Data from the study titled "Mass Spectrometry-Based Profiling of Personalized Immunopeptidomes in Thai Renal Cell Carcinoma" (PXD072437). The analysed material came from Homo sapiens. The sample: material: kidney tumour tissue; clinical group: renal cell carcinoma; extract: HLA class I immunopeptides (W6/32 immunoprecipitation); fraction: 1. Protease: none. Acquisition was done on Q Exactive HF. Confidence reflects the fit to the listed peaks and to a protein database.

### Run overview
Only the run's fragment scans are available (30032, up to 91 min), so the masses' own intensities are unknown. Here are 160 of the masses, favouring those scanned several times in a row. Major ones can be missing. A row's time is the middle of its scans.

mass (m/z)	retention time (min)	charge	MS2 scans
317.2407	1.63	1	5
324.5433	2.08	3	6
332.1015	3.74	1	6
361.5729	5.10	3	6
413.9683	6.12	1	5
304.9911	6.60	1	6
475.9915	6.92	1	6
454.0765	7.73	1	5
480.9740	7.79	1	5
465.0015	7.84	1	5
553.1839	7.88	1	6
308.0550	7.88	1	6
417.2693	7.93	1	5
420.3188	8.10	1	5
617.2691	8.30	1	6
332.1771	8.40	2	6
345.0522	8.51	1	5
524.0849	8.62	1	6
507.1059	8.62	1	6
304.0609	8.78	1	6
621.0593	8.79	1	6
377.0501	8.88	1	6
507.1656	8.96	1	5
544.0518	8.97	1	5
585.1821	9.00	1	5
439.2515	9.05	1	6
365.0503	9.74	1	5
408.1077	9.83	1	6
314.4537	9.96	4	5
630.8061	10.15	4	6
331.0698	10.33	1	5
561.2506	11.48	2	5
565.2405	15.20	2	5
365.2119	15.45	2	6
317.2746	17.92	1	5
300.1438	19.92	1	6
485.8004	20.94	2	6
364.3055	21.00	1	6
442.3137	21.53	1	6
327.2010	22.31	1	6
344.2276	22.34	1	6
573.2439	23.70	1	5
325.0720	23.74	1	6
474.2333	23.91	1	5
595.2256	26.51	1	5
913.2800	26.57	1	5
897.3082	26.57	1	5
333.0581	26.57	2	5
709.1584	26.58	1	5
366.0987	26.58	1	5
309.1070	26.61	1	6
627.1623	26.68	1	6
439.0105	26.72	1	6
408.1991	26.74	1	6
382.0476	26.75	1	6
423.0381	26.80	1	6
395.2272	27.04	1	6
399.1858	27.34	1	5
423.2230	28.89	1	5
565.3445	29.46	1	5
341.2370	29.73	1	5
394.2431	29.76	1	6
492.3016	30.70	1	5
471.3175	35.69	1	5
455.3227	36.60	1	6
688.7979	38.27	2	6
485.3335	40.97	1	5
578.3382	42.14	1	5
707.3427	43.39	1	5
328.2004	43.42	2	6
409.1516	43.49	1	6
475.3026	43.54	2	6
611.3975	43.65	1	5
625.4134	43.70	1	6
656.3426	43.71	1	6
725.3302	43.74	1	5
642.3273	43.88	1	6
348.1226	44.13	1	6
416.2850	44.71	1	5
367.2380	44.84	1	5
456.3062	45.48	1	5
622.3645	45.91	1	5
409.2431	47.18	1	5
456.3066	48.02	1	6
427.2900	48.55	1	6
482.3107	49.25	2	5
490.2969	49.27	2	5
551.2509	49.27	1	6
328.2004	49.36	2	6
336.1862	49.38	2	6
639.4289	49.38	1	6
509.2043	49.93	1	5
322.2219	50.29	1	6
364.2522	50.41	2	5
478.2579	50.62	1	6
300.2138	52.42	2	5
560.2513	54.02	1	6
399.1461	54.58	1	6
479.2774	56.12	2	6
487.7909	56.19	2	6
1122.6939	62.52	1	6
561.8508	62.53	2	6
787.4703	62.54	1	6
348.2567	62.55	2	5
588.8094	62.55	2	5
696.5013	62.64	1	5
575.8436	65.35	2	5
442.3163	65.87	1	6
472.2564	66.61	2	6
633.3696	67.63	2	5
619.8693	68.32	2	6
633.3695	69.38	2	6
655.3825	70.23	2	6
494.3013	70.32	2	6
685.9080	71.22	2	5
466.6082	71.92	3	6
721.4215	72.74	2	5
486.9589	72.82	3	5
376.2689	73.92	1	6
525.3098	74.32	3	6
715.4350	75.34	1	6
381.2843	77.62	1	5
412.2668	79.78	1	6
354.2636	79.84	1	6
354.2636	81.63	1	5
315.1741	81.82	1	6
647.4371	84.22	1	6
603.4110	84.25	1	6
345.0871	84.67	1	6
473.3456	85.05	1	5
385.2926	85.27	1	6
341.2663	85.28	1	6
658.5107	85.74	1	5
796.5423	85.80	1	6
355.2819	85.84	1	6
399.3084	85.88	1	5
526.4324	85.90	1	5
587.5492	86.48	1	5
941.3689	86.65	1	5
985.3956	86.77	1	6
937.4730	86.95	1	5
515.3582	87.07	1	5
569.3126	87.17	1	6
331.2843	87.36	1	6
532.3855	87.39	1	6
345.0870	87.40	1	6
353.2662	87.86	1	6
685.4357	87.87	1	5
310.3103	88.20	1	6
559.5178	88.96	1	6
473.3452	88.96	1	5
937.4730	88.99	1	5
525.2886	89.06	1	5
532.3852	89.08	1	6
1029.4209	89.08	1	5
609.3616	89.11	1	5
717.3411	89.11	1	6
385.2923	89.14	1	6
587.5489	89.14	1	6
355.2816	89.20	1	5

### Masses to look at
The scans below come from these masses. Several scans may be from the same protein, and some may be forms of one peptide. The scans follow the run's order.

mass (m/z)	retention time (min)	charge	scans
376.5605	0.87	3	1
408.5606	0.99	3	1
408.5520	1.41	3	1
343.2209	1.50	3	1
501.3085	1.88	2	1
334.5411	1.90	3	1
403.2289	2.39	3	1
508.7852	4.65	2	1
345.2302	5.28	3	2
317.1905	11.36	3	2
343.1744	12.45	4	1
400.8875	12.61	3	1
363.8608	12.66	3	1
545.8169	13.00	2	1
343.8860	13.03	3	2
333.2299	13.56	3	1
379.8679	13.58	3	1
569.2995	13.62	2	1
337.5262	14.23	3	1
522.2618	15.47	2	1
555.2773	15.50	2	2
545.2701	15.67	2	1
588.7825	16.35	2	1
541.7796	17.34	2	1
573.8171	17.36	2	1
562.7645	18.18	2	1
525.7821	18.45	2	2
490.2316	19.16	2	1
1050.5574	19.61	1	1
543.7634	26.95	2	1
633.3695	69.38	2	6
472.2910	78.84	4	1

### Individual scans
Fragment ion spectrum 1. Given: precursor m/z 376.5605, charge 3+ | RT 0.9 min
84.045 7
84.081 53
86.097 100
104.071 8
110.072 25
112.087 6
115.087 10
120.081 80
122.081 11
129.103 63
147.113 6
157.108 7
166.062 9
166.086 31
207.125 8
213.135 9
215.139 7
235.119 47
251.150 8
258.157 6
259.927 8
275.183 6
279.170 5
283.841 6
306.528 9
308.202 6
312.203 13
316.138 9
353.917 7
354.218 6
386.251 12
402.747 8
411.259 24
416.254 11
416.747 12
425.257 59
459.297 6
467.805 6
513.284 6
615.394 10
Annotated peaks: {"84.081": "immonium K-NH3", "86.097": "immonium L/I", "110.072": "immonium H", "112.087": "immonium R-NH3", "120.081": "immonium F", "166.086": "y(1)+", "207.125": "internal PH-CO", "235.119": "internal PH", "251.150": "internal HL", "258.157": "b(2)+", "279.170": "y(2)+", "308.202": "b(5)++", "386.251": "b(3)+", "416.254": "b(7)-H2O++", "416.747": "b(7)-NH3++", "425.257": "b(7)++", "513.284": "y(4)+", "615.394": "b(5)+"}
Best match: RTKTKPHLF [99%]

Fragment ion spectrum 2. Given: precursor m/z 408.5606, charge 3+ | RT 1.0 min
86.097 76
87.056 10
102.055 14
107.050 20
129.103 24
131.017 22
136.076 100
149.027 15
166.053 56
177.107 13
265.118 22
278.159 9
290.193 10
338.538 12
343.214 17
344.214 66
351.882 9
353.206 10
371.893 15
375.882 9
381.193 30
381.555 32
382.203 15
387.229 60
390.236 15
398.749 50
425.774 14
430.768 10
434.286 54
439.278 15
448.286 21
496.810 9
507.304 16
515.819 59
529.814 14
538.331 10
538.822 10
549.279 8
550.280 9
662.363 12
Annotated peaks: {"86.097": "immonium L/I", "87.056": "a(1)+", "102.055": "y(1)-CH4SO+", "136.076": "immonium Y", "166.053": "y(1)+", "265.118": "y(2)-CH4SO+", "278.159": "b(4)++", "387.229": "prec-CH4SO+++", "390.236": "b(6)-NH3++", "398.749": "b(6)++", "439.278": "b(7)-H2O++", "448.286": "b(7)++", "529.814": "b(8)++"}
Best match: NQRRLKVYM[Oxidation] [98%]

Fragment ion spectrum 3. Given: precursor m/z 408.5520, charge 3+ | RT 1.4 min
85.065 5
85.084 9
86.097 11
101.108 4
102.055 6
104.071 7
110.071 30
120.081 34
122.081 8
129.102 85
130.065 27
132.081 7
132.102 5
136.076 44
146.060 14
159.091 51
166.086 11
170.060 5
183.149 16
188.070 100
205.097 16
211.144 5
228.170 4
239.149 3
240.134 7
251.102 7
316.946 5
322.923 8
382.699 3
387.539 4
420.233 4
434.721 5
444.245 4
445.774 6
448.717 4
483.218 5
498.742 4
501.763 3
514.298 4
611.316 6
Annotated peaks: {"101.108": "a(1)+", "102.055": "immonium E", "136.076": "immonium Y", "159.091": "immonium W", "205.097": "y(1)+", "211.144": "b(2)-NH3+", "228.170": "b(2)+", "420.233": "b(7)-NH3++", "498.742": "y(7)++", "501.763": "b(8)-NH3++", "514.298": "internal KEQK"}
Best match: KVKEQKDYW [90%]

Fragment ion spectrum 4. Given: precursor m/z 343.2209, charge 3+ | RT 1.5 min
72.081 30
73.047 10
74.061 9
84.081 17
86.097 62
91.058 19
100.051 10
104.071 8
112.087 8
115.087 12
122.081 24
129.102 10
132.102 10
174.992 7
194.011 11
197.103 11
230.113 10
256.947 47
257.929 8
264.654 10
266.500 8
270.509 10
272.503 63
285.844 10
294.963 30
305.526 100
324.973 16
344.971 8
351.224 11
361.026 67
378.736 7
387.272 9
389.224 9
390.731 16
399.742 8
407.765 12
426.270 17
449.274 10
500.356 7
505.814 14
Annotated peaks: {"72.081": "immonium V", "74.061": "immonium T", "86.097": "immonium L/I", "112.087": "immonium R-NH3", "132.102": "y(1)+", "197.103": "b(2)-NH3+", "264.654": "b(5)++", "387.272": "y(3)+", "390.731": "b(7)-NH3++", "407.765": "y(7)++", "500.356": "y(4)+"}
Best match: GRTGRIRVL [95%]

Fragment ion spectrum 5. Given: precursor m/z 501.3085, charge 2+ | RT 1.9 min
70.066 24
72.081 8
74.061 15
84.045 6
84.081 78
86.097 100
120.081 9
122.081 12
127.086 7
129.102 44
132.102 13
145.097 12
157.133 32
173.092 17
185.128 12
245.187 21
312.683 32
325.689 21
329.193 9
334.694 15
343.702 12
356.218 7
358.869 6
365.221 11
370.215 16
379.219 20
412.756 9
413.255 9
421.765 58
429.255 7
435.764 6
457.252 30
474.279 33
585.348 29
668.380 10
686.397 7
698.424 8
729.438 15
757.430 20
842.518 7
Annotated peaks: {"74.061": "immonium T", "84.045": "immonium Q-NH3", "84.081": "immonium K-NH3", "86.097": "immonium L/I", "132.102": "y(1)+", "245.187": "y(2)+", "329.193": "b(3)+", "334.694": "b(6)-H2O++", "343.702": "b(6)++", "370.215": "b(7)-H2O++", "379.219": "b(7)++", "429.255": "a(4)+", "435.764": "b(8)++", "457.252": "b(4)+", "585.348": "b(5)+", "668.380": "b(6)-H2O+", "686.397": "b(6)+", "729.438": "a(7)+", "757.430": "b(7)+"}
Best match: RTAQKTALL [99%]

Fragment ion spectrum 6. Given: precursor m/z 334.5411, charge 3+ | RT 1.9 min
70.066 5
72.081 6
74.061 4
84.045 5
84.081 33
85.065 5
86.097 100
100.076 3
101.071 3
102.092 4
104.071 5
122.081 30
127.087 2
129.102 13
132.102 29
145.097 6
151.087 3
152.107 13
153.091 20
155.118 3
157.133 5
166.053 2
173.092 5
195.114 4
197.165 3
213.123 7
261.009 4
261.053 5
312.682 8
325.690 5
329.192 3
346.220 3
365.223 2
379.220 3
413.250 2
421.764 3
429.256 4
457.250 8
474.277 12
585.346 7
The same neutral mass as scan 5, in a different charge state and at about the same time. Recurring here: that scan's b(3)+, b(4)+, b(5)+, b(7)++ and y(1)+.
Annotated peaks: {"74.061": "immonium T", "84.045": "immonium Q-NH3", "84.081": "immonium K-NH3", "86.097": "immonium L/I", "101.071": "immonium Q", "132.102": "y(1)+", "329.192": "b(3)+", "379.220": "b(7)++", "429.256": "a(4)+", "457.250": "b(4)+", "585.346": "b(5)+"}
Best match: RTAQKTALL [98%]

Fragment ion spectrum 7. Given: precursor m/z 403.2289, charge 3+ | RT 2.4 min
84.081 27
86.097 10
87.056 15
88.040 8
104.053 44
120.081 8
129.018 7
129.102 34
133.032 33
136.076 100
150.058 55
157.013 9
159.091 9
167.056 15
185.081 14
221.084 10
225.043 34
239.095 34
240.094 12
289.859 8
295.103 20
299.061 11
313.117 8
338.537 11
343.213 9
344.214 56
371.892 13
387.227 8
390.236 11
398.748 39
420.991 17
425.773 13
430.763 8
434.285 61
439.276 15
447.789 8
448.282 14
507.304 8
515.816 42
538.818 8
Against scan 2, this peptide measures about 16.00 Da lighter. The peaks in common include that scan's b(6)++ and b(7)++. Moved by the same mass: scan 2's y(1)+ to 150.058.
Annotated peaks: {"84.081": "immonium K-NH3", "86.097": "immonium L/I", "87.056": "a(1)+", "104.053": "immonium M", "136.076": "immonium Y", "150.058": "y(1)+", "313.117": "y(2)+", "390.236": "b(6)-NH3++", "398.748": "b(6)++", "439.276": "b(7)-H2O++", "448.282": "b(7)++"}
Best match: NQRRLKVYM [90%]

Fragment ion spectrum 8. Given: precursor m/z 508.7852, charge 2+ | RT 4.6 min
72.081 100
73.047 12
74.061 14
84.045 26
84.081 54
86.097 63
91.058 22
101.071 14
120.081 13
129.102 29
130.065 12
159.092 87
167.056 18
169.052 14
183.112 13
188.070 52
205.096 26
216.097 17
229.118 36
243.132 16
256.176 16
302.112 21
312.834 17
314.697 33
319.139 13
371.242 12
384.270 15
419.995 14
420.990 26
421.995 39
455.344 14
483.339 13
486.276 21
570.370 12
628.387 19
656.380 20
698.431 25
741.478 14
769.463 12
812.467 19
Annotated peaks: {"72.081": "immonium V", "84.045": "immonium Q-NH3", "84.081": "immonium K-NH3", "101.071": "immonium Q", "159.092": "immonium W", "205.096": "y(1)+", "256.176": "b(2)+", "302.112": "y(2)-NH3+", "319.139": "y(2)+", "384.270": "b(3)+", "455.344": "a(4)+", "483.339": "b(4)+", "570.370": "b(5)+", "698.431": "b(6)+", "812.467": "b(7)+"}
Best match: RVKVSQNW [99%]

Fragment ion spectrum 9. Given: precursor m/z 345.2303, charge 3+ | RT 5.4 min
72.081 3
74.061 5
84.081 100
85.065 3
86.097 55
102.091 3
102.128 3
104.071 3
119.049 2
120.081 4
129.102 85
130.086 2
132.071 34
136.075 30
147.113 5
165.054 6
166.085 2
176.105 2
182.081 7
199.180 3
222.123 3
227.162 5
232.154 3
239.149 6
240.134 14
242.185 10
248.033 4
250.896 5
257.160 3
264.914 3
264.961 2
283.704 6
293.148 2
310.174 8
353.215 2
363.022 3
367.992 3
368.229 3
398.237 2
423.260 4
Annotated peaks: {"84.081": "immonium K-NH3", "86.097": "immonium L/I", "120.081": "b(2)-H2O++", "136.075": "immonium Y", "182.081": "y(1)+", "239.149": "b(2)-H2O+", "240.134": "b(2)-NH3+", "257.160": "b(2)+", "293.148": "y(2)-NH3+", "310.174": "y(2)+", "368.229": "b(3)-NH3+", "423.260": "y(3)+"}
Best match: KQKLILKY [99%]

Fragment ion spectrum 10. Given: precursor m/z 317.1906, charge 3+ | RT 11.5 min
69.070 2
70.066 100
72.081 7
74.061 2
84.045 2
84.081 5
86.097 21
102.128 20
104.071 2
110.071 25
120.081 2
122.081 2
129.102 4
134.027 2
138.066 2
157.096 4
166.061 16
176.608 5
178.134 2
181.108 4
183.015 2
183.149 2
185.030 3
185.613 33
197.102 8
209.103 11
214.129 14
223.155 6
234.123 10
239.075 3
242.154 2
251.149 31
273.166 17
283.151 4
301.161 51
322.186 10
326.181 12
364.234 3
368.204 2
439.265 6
Annotated peaks: {"70.066": "immonium P", "72.081": "immonium V", "86.097": "immonium L/I", "110.071": "immonium H", "181.108": "internal HA-CO", "197.102": "b(2)-NH3+", "209.103": "internal HA", "214.129": "b(2)+", "223.155": "internal IH-CO", "251.149": "internal IH", "273.166": "a(3)+", "283.151": "b(3)-H2O+", "301.161": "b(3)+", "322.186": "internal IHA", "326.181": "y(3)+", "364.234": "internal LIH", "439.265": "y(4)+"}
Best match: GRSPLIHAV [95%]

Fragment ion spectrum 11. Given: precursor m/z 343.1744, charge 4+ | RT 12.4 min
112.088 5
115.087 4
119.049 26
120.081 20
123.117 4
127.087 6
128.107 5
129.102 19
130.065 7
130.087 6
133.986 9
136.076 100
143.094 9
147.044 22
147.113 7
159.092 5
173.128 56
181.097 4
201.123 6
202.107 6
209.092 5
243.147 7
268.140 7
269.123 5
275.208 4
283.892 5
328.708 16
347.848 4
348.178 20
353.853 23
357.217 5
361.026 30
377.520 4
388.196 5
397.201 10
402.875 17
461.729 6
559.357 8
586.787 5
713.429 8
Annotated peaks: {"112.088": "immonium R-NH3", "120.081": "immonium F", "136.076": "immonium Y", "159.092": "immonium W", "402.875": "y(8)+++", "461.729": "y(6)++"}
Best match: YQRWREERF [90%]

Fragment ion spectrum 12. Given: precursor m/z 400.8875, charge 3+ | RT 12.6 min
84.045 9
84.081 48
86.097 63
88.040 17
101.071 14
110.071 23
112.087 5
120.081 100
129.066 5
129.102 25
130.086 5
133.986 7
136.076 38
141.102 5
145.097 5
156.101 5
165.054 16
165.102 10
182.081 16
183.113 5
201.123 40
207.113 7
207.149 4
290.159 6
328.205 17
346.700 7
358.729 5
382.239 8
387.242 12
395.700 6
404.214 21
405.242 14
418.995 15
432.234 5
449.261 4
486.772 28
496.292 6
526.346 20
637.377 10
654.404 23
Annotated peaks: {"84.045": "immonium E-H2O", "86.097": "immonium L/I", "88.040": "a(1)+", "110.071": "immonium H", "112.087": "immonium R-NH3", "136.076": "immonium Y", "182.081": "y(1)+", "201.123": "a(2)+", "395.700": "b(6)-NH3++", "404.214": "b(6)++", "486.772": "y(7)++"}
Best match: DLHRERIVY [90%]

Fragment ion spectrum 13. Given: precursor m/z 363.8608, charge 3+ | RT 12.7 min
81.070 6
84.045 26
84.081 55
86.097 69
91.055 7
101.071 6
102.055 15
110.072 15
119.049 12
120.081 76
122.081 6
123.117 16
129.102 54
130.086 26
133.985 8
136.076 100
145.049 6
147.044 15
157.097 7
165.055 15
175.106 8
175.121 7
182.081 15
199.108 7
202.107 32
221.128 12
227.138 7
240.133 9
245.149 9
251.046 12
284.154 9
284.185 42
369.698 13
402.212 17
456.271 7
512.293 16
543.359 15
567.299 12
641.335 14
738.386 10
Annotated peaks: {"84.045": "immonium E-H2O", "86.097": "immonium L/I", "102.055": "immonium E", "110.072": "immonium H", "136.076": "immonium Y", "182.081": "y(1)+", "284.154": "b(5)++", "567.299": "b(5)+"}
Best match: RSHSVIVEY [85%]

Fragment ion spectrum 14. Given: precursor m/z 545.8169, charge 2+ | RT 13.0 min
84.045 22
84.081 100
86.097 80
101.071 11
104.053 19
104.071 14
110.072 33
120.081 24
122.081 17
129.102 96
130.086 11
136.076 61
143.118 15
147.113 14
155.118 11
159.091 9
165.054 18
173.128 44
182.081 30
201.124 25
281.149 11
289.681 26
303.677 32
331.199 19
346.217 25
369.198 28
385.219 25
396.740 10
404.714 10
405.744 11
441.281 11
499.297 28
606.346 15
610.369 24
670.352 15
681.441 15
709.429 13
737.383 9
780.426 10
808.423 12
Annotated peaks: {"84.045": "immonium E-H2O", "84.081": "immonium K-NH3", "136.076": "immonium Y", "182.081": "y(1)+", "281.149": "y(2)+", "346.217": "b(6)-H2O++", "385.219": "b(3)+", "396.740": "b(7)-H2O++", "405.744": "b(7)++", "610.369": "b(5)+", "681.441": "a(6)+", "709.429": "b(6)+"}
Best match: RVEPKVTVY [99%]

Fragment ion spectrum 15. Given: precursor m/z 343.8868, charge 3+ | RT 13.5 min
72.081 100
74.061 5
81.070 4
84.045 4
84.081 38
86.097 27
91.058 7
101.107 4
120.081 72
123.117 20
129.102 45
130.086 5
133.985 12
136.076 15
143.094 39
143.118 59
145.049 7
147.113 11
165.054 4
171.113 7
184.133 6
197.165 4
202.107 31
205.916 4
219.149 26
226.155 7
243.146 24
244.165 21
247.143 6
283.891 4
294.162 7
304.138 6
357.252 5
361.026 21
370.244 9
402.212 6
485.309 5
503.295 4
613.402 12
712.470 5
Annotated peaks: {"72.081": "immonium V", "74.061": "y(1)++", "84.045": "immonium Q-NH3", "84.081": "immonium K-NH3", "86.097": "immonium L/I", "101.107": "immonium K", "120.081": "immonium F", "129.102": "y(1)-H2O+", "130.086": "y(1)-NH3+", "143.118": "a(2)+", "147.113": "y(1)+", "171.113": "b(2)+", "219.149": "internal VF-CO", "226.155": "y(2)-H2O+", "244.165": "y(2)+", "247.143": "internal VF", "357.252": "y(3)+", "370.244": "internal KQL", "485.309": "y(4)+", "503.295": "internal FVKQ", "613.402": "y(5)+", "712.470": "y(6)+"}
Best match: AVFVKQLPK [99%]

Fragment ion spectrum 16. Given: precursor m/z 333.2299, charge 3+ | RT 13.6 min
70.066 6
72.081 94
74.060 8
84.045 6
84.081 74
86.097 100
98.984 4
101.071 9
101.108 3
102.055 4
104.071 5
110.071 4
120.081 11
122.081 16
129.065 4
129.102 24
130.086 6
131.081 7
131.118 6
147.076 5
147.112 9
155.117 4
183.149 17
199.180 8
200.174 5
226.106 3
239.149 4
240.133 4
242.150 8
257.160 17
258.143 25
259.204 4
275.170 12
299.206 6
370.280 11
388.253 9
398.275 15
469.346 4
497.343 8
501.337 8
Annotated peaks: {"72.081": "immonium V", "74.060": "y(1)++", "84.045": "immonium Q-NH3", "84.081": "immonium K-NH3", "86.097": "immonium L/I", "101.071": "immonium Q", "101.108": "a(1)+", "129.102": "y(1)-H2O+", "130.086": "y(1)-NH3+", "147.112": "y(1)+", "200.174": "a(2)+", "242.150": "internal IQ", "257.160": "y(2)-H2O+", "258.143": "y(2)-NH3+", "275.170": "y(2)+", "299.206": "b(3)+", "370.280": "a(4)+", "388.253": "y(3)+", "398.275": "b(4)+", "469.346": "a(5)+", "497.343": "b(5)+", "501.337": "y(4)+"}
Best match: KVAVVLIQK [99%]

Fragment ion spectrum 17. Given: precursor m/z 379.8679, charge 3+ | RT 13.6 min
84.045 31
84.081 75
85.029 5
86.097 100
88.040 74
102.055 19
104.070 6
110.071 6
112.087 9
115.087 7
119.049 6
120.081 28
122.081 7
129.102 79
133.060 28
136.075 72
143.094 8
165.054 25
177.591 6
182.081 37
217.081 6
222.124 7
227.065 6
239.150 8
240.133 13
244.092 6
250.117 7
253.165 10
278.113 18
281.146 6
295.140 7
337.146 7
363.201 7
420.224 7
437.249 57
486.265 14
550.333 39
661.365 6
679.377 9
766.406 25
Annotated peaks: {"84.045": "immonium E-H2O", "84.081": "immonium K-NH3", "86.097": "immonium L/I", "88.040": "a(1)+", "102.055": "immonium E", "112.087": "immonium R-NH3", "136.075": "immonium Y", "177.591": "b(3)-H2O++", "182.081": "y(1)+", "217.081": "internal SE", "227.065": "b(2)-NH3+", "244.092": "b(2)+", "281.146": "y(2)+", "420.224": "y(3)-NH3+", "437.249": "y(3)+", "486.265": "internal SEIR", "550.333": "y(4)+", "661.365": "y(5)-H2O+", "679.377": "y(5)+", "766.406": "y(6)+"}
Best match: DQKSEIRVY [99%]

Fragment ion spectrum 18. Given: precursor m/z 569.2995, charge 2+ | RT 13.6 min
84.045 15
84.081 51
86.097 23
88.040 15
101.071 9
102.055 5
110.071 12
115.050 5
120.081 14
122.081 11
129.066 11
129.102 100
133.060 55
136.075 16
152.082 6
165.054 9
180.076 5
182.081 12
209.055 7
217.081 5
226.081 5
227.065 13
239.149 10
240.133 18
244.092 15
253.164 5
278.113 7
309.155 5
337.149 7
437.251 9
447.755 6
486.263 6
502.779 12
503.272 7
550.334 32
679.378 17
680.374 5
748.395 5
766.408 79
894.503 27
The same neutral mass as scan 17, in a different charge state and at about the same time. Recurring here: that scan's b(2)+, y(1)+, y(3)+, y(4)+, y(5)+ and y(6)+.
Annotated peaks: {"84.045": "immonium E-H2O", "84.081": "immonium K-NH3", "86.097": "immonium L/I", "88.040": "a(1)+", "101.071": "immonium Q", "102.055": "immonium E", "136.075": "immonium Y", "182.081": "y(1)+", "217.081": "internal SE", "226.081": "b(2)-H2O+", "227.065": "b(2)-NH3+", "244.092": "b(2)+", "437.251": "y(3)+", "447.755": "y(7)++", "486.263": "internal SEIR", "502.779": "y(8)-H2O++", "503.272": "y(8)-NH3++", "550.334": "y(4)+", "679.378": "y(5)+", "748.395": "y(6)-H2O+", "766.408": "y(6)+", "894.503": "y(7)+"}
Best match: DQKSEIRVY [99%]

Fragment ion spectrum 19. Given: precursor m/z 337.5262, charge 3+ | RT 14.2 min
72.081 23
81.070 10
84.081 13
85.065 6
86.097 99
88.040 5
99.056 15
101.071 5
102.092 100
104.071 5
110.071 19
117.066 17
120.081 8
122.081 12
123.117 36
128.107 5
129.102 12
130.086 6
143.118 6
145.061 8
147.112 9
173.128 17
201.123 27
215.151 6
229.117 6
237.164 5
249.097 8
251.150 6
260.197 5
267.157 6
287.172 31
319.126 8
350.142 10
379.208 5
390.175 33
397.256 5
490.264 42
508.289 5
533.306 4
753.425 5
Annotated peaks: {"84.081": "immonium K-NH3", "86.097": "immonium L/I", "88.040": "immonium D", "101.071": "immonium Q", "110.071": "immonium H", "117.066": "a(2)+", "129.102": "y(1)-H2O+", "130.086": "y(1)-NH3+", "145.061": "b(2)+", "147.112": "y(1)+", "260.197": "y(2)+", "379.208": "internal IQH", "397.256": "y(3)+", "508.289": "y(4)-NH3+", "753.425": "y(6)+"}
Best match: GSIDIQHLK [99%]

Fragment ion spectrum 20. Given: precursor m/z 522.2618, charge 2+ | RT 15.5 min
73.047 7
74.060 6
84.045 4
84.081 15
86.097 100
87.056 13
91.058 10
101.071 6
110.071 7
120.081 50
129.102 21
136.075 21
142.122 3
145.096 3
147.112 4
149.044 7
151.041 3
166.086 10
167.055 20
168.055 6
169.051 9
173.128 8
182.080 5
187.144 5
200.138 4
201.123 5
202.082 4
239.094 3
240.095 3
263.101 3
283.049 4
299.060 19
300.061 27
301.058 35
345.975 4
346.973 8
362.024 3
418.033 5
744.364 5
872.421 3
Annotated peaks: {"84.081": "immonium K-NH3", "86.097": "immonium L/I", "87.056": "immonium N", "120.081": "immonium F", "136.075": "immonium Y", "166.086": "y(1)+", "173.128": "a(2)+", "200.138": "internal AK", "201.123": "b(2)+", "202.082": "internal SN", "263.101": "y(2)-NH3+"}
Best match: ISAKSNYNF [70%]

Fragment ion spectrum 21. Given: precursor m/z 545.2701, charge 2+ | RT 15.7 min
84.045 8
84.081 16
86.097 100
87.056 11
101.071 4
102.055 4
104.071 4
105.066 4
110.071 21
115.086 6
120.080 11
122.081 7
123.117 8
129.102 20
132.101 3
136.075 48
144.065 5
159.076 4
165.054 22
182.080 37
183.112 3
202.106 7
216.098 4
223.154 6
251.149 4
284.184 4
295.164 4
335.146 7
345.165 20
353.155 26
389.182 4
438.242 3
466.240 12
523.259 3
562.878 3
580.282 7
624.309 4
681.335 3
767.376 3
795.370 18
Annotated peaks: {"84.045": "immonium Q-NH3", "86.097": "immonium L/I", "87.056": "immonium N", "101.071": "immonium Q", "110.071": "immonium H", "136.075": "immonium Y", "159.076": "internal GT", "182.080": "y(1)+", "216.098": "b(2)+", "223.154": "internal HI-CO", "251.149": "internal HI", "295.164": "y(2)+", "335.146": "b(3)-H2O+", "353.155": "b(3)+", "389.182": "b(8)-H2O++", "438.242": "a(4)+", "466.240": "b(4)+", "523.259": "b(5)+", "624.309": "b(6)+", "681.335": "b(7)+", "767.376": "a(8)+", "795.370": "b(8)+"}
Best match: SQHIGTGNLY [99%]

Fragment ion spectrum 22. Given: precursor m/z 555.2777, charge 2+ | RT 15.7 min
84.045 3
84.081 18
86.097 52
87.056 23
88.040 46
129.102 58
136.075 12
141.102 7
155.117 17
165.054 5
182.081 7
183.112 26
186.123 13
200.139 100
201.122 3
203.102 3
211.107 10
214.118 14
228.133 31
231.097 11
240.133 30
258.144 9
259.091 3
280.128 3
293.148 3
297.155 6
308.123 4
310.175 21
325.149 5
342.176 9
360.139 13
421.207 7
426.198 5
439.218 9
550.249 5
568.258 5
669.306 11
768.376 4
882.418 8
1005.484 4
Annotated peaks: {"84.045": "immonium E-H2O", "84.081": "immonium K-NH3", "86.097": "immonium L/I", "87.056": "a(1)+", "136.075": "immonium Y", "182.081": "y(1)+", "183.112": "internal VT-H2O", "186.123": "internal NV-CO", "200.139": "a(2)+", "201.122": "internal VT", "203.102": "internal TE-CO", "211.107": "b(2)-NH3+", "214.118": "internal NV", "228.133": "b(2)+", "231.097": "internal TE", "240.133": "internal EK-H2O", "258.144": "internal EK", "259.091": "internal EE", "293.148": "y(2)-NH3+", "310.175": "y(2)+", "325.149": "b(3)-NH3+", "342.176": "b(3)+", "360.139": "internal TEE", "421.207": "y(3)-H2O+", "439.218": "y(3)+", "550.249": "y(4)-H2O+", "568.258": "y(4)+", "669.306": "y(5)+", "768.376": "y(6)+", "882.418": "y(7)+"}
Best match: NLNVTEEKY [99%]

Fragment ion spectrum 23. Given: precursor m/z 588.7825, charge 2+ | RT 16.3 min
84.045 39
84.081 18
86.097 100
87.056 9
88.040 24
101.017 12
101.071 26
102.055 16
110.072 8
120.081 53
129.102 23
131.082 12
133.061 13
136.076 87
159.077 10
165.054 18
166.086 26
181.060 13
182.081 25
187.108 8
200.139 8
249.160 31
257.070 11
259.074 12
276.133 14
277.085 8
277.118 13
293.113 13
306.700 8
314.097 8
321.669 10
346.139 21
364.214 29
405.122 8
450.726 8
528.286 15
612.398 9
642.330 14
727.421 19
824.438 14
Annotated peaks: -
Best match: unassigned

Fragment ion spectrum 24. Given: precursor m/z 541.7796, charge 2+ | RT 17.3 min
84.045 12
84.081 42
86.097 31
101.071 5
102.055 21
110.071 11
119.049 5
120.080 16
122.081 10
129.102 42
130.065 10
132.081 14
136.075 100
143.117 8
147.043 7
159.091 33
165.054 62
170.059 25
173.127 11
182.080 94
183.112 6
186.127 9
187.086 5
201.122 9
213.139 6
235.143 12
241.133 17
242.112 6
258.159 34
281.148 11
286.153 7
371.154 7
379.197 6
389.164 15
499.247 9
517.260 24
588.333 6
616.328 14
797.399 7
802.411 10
Annotated peaks: {"84.045": "immonium E-H2O", "84.081": "immonium K-NH3", "102.055": "immonium E", "136.075": "immonium Y", "159.091": "immonium W", "182.080": "y(1)+", "258.159": "a(2)+", "281.148": "y(2)+", "286.153": "b(2)+", "389.164": "internal TGTE", "797.399": "y(7)+", "802.411": "b(7)+"}
Best match: WVKTGTEVY [90%]

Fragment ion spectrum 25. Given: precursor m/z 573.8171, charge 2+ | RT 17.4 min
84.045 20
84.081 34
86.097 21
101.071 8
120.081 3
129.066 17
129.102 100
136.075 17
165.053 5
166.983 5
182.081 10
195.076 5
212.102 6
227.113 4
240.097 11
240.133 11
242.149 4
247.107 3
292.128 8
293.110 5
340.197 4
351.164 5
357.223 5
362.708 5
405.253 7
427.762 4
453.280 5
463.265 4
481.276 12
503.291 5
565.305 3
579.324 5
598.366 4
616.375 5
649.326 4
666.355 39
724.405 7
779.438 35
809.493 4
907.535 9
Annotated peaks: {"84.045": "a(1)+", "84.081": "immonium K-NH3", "86.097": "immonium L/I", "101.071": "immonium Q", "136.075": "immonium Y", "182.081": "y(1)+", "212.102": "a(2)+", "240.097": "b(2)+", "242.149": "internal LQ", "292.128": "y(2)-H2O+", "293.110": "y(2)-NH3+", "340.197": "a(3)+", "351.164": "b(3)-NH3+", "357.223": "internal LSR", "362.708": "b(6)++", "453.280": "a(4)+", "463.265": "b(4)-H2O+", "481.276": "b(4)+", "565.305": "prec-NH3++", "579.324": "y(4)+", "649.326": "y(5)-NH3+", "666.355": "y(5)+", "724.405": "b(6)+", "779.438": "y(6)+", "907.535": "y(7)+"}
Best match: [Gln->pyro-Glu]-QQKLSRLQY [99%]

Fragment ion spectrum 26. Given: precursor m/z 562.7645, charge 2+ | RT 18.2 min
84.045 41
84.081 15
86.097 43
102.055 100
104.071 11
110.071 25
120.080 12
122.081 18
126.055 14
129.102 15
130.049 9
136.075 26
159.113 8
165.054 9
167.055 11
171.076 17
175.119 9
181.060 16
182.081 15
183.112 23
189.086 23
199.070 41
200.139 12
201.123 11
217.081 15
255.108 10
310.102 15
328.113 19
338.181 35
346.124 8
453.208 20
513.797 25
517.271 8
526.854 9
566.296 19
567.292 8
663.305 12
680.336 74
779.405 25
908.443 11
Annotated peaks: {"84.045": "immonium E-H2O", "86.097": "immonium L/I", "102.055": "a(1)+", "136.075": "immonium Y", "182.081": "y(1)+", "189.086": "a(2)+", "199.070": "b(2)-H2O+", "217.081": "b(2)+", "328.113": "b(3)-H2O+", "338.181": "y(2)+", "346.124": "b(3)+", "453.208": "y(3)+", "566.296": "y(4)+", "663.305": "y(5)-NH3+", "680.336": "y(5)+", "779.405": "y(6)+", "908.443": "y(7)+"}
Best match: ESEVNLDRY [99%]

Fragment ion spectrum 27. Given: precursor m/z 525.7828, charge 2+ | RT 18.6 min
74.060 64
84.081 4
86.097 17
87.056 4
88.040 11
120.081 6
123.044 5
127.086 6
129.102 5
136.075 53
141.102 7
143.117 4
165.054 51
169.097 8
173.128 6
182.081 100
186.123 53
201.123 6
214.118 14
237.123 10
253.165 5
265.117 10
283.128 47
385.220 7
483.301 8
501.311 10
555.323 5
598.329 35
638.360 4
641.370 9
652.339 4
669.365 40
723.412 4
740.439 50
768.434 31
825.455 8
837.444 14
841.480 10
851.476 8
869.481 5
Annotated peaks: {"74.060": "immonium T", "86.097": "immonium L/I", "87.056": "a(1)+", "88.040": "immonium D", "136.075": "immonium Y", "173.128": "internal VT-CO", "182.081": "y(1)+", "186.123": "a(2)+", "201.123": "internal VT", "214.118": "b(2)+", "265.117": "y(2)-H2O+", "283.128": "y(2)+", "385.220": "internal IRD", "483.301": "b(4)+", "598.329": "b(5)+", "641.370": "a(6)+", "652.339": "b(6)-NH3+", "669.365": "b(6)+", "740.439": "a(7)+", "768.434": "b(7)+", "837.444": "y(7)+", "851.476": "b(8)-H2O+", "869.481": "b(8)+"}
Best match: NVIRDAVTY [99%]

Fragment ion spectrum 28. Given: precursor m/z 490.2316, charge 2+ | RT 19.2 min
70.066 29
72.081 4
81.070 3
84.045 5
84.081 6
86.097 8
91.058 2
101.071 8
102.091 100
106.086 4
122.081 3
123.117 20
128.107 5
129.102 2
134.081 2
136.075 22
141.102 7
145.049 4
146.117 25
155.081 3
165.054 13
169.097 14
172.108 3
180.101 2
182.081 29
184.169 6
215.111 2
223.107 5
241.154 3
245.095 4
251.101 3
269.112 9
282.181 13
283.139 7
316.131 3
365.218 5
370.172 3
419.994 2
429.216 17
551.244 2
Annotated peaks: {"70.066": "immonium P", "84.045": "immonium Q-NH3", "86.097": "immonium L/I", "101.071": "immonium Q", "136.075": "immonium Y", "141.102": "a(2)+", "169.097": "b(2)+", "182.081": "y(1)+", "251.101": "y(2)-H2O+", "269.112": "y(2)+", "282.181": "b(3)+", "283.139": "internal PGQ", "365.218": "b(4)-CH4SO+", "370.172": "internal PGQS", "429.216": "b(4)+", "551.244": "y(5)+"}
Best match: PAIM[Oxidation]PGQSY [99%]

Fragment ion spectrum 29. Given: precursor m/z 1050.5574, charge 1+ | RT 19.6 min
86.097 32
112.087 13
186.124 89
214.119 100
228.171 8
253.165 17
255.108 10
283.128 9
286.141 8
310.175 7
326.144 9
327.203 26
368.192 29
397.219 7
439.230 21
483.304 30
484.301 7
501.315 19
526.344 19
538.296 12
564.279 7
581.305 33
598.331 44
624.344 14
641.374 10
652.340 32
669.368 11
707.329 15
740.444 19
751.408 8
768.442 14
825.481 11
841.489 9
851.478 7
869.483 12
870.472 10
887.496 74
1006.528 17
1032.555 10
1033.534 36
The same neutral mass as scan 27, in a different charge state. The peaks in common include scan 27's b(2)+, b(4)+, b(5)+, b(6)+, b(7)+, b(8)+ and y(2)+.
Annotated peaks: {"86.097": "immonium L/I", "112.087": "immonium R-NH3", "186.124": "a(2)+", "214.119": "b(2)+", "283.128": "y(2)+", "286.141": "internal DAV", "327.203": "b(3)+", "483.304": "b(4)+", "581.305": "b(5)-NH3+", "598.331": "b(5)+", "641.374": "a(6)+", "652.340": "b(6)-NH3+", "669.368": "b(6)+", "740.444": "a(7)+", "751.408": "b(7)-NH3+", "768.442": "b(7)+", "841.489": "a(8)+", "851.478": "b(8)-H2O+", "869.483": "b(8)+", "1032.555": "prec-H2O+", "1033.534": "prec-NH3+"}
Best match: NVIRDAVTY [99%]

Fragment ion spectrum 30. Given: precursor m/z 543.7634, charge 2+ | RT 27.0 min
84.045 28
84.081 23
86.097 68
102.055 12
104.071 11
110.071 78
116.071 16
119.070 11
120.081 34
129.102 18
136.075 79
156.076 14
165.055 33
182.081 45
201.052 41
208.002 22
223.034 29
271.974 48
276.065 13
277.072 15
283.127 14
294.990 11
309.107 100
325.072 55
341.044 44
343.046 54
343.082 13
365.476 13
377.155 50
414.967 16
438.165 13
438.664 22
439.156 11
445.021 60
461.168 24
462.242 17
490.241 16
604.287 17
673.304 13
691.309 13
Annotated peaks: {"84.045": "a(1)+", "86.097": "immonium L/I", "110.071": "immonium H", "136.075": "immonium Y", "182.081": "y(1)+", "283.127": "y(2)+", "377.155": "b(3)+", "462.242": "a(4)+", "490.241": "b(4)+", "604.287": "b(5)+", "673.304": "b(6)-H2O+", "691.309": "b(6)+"}
Best match: [Gln->pyro-Glu]-QQHINSLTY [99%]

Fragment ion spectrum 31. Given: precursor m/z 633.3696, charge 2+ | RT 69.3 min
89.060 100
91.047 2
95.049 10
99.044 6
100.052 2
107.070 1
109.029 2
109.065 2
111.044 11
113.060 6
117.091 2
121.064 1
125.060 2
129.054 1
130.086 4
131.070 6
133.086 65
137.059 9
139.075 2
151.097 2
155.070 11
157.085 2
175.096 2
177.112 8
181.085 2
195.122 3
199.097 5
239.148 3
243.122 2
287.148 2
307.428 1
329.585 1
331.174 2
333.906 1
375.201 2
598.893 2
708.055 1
Annotated peaks: -
Best match: no reliable match

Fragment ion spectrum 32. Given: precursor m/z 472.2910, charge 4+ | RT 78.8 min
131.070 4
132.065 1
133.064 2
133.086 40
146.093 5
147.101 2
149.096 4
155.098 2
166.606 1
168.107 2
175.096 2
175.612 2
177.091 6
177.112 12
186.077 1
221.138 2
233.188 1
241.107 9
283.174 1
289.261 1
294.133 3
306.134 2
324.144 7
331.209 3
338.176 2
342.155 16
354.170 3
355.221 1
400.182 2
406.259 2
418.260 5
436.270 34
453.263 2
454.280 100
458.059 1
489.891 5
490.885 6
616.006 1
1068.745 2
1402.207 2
Annotated peaks: -
Best match: none found

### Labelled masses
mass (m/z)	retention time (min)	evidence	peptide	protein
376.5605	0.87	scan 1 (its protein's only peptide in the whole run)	RTKTKPHLF	PNN (rests on one peptide)
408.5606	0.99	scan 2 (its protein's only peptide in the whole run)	NQRRLKVYM[Oxidation]	ARMCX3 (rests on one peptide)
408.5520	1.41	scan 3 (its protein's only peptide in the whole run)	KVKEQKDYW	CALCOCO2 (rests on one peptide)
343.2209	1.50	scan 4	GRTGRIRVL	DMD
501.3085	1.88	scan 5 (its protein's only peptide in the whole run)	RTAQKTALL	DPCD (rests on one peptide)
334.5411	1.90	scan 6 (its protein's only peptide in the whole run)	RTAQKTALL	DPCD (rests on one peptide)
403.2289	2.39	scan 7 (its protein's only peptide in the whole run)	NQRRLKVYM	ARMCX3 (rests on one peptide)
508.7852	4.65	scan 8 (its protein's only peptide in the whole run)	RVKVSQNW	FBXW4 (rests on one peptide)
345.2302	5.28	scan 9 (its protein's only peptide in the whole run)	KQKLILKY	MKRN1 (rests on one peptide)
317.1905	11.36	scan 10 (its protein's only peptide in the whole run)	GRSPLIHAV	BCL3 (rests on one peptide)
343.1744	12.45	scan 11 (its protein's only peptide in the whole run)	YQRWREERF	TMED9 (rests on one peptide)
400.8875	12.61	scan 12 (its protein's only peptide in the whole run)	DLHRERIVY	GRK6 (rests on one peptide)
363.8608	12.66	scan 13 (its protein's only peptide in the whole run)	RSHSVIVEY	PELI3 (rests on one peptide)
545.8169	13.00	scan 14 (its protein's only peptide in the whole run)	RVEPKVTVY	HLA-DRB5 (rests on one peptide)
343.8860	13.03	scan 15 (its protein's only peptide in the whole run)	AVFVKQLPK	ACSS3 (rests on one peptide)
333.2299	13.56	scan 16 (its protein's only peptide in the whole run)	KVAVVLIQK	TRAPPC11 (rests on one peptide)
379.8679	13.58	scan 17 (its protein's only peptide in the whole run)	DQKSEIRVY	DDB2 (rests on one peptide)
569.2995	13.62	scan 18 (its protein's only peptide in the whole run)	DQKSEIRVY	DDB2 (rests on one peptide)
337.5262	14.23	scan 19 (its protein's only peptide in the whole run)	GSIDIQHLK	DYNC2I1 (rests on one peptide)
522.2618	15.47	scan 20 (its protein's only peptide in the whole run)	ISAKSNYNF (uncertain)	RAN, if the peptide is right (rests on one peptide)
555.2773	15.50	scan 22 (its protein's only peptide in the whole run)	NLNVTEEKY	SOD2 (rests on one peptide)
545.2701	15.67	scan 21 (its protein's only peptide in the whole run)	SQHIGTGNLY	FOXJ3 (rests on one peptide)
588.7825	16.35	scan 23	unlabelled	-
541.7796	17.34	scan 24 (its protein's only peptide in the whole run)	WVKTGTEVY	CD36 (rests on one peptide)
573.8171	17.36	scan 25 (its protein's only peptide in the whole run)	[Gln->pyro-Glu]-QQKLSRLQY	ITGA3 (rests on one peptide)
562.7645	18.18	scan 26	ESEVNLDRY	DMD
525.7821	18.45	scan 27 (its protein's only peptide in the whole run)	NVIRDAVTY	H4C1 (rests on one peptide)
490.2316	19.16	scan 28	PAIM[Oxidation]PGQSY	HNRNPL
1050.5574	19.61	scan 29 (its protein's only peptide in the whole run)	NVIRDAVTY	H4C1 (rests on one peptide)
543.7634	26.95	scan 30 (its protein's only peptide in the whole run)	[Gln->pyro-Glu]-QQHINSLTY	NUP98 (rests on one peptide)
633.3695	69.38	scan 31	probably a PEG-type polymer or detergent, in a series with steps of C2H4O	-
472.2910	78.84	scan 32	unlabelled	-

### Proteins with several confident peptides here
- Scans 4 and 26: 2 peptides of Dystrophin (DMD, P11532). These scans cover residues 336-344 and 3189-3197 of its 3685 residues.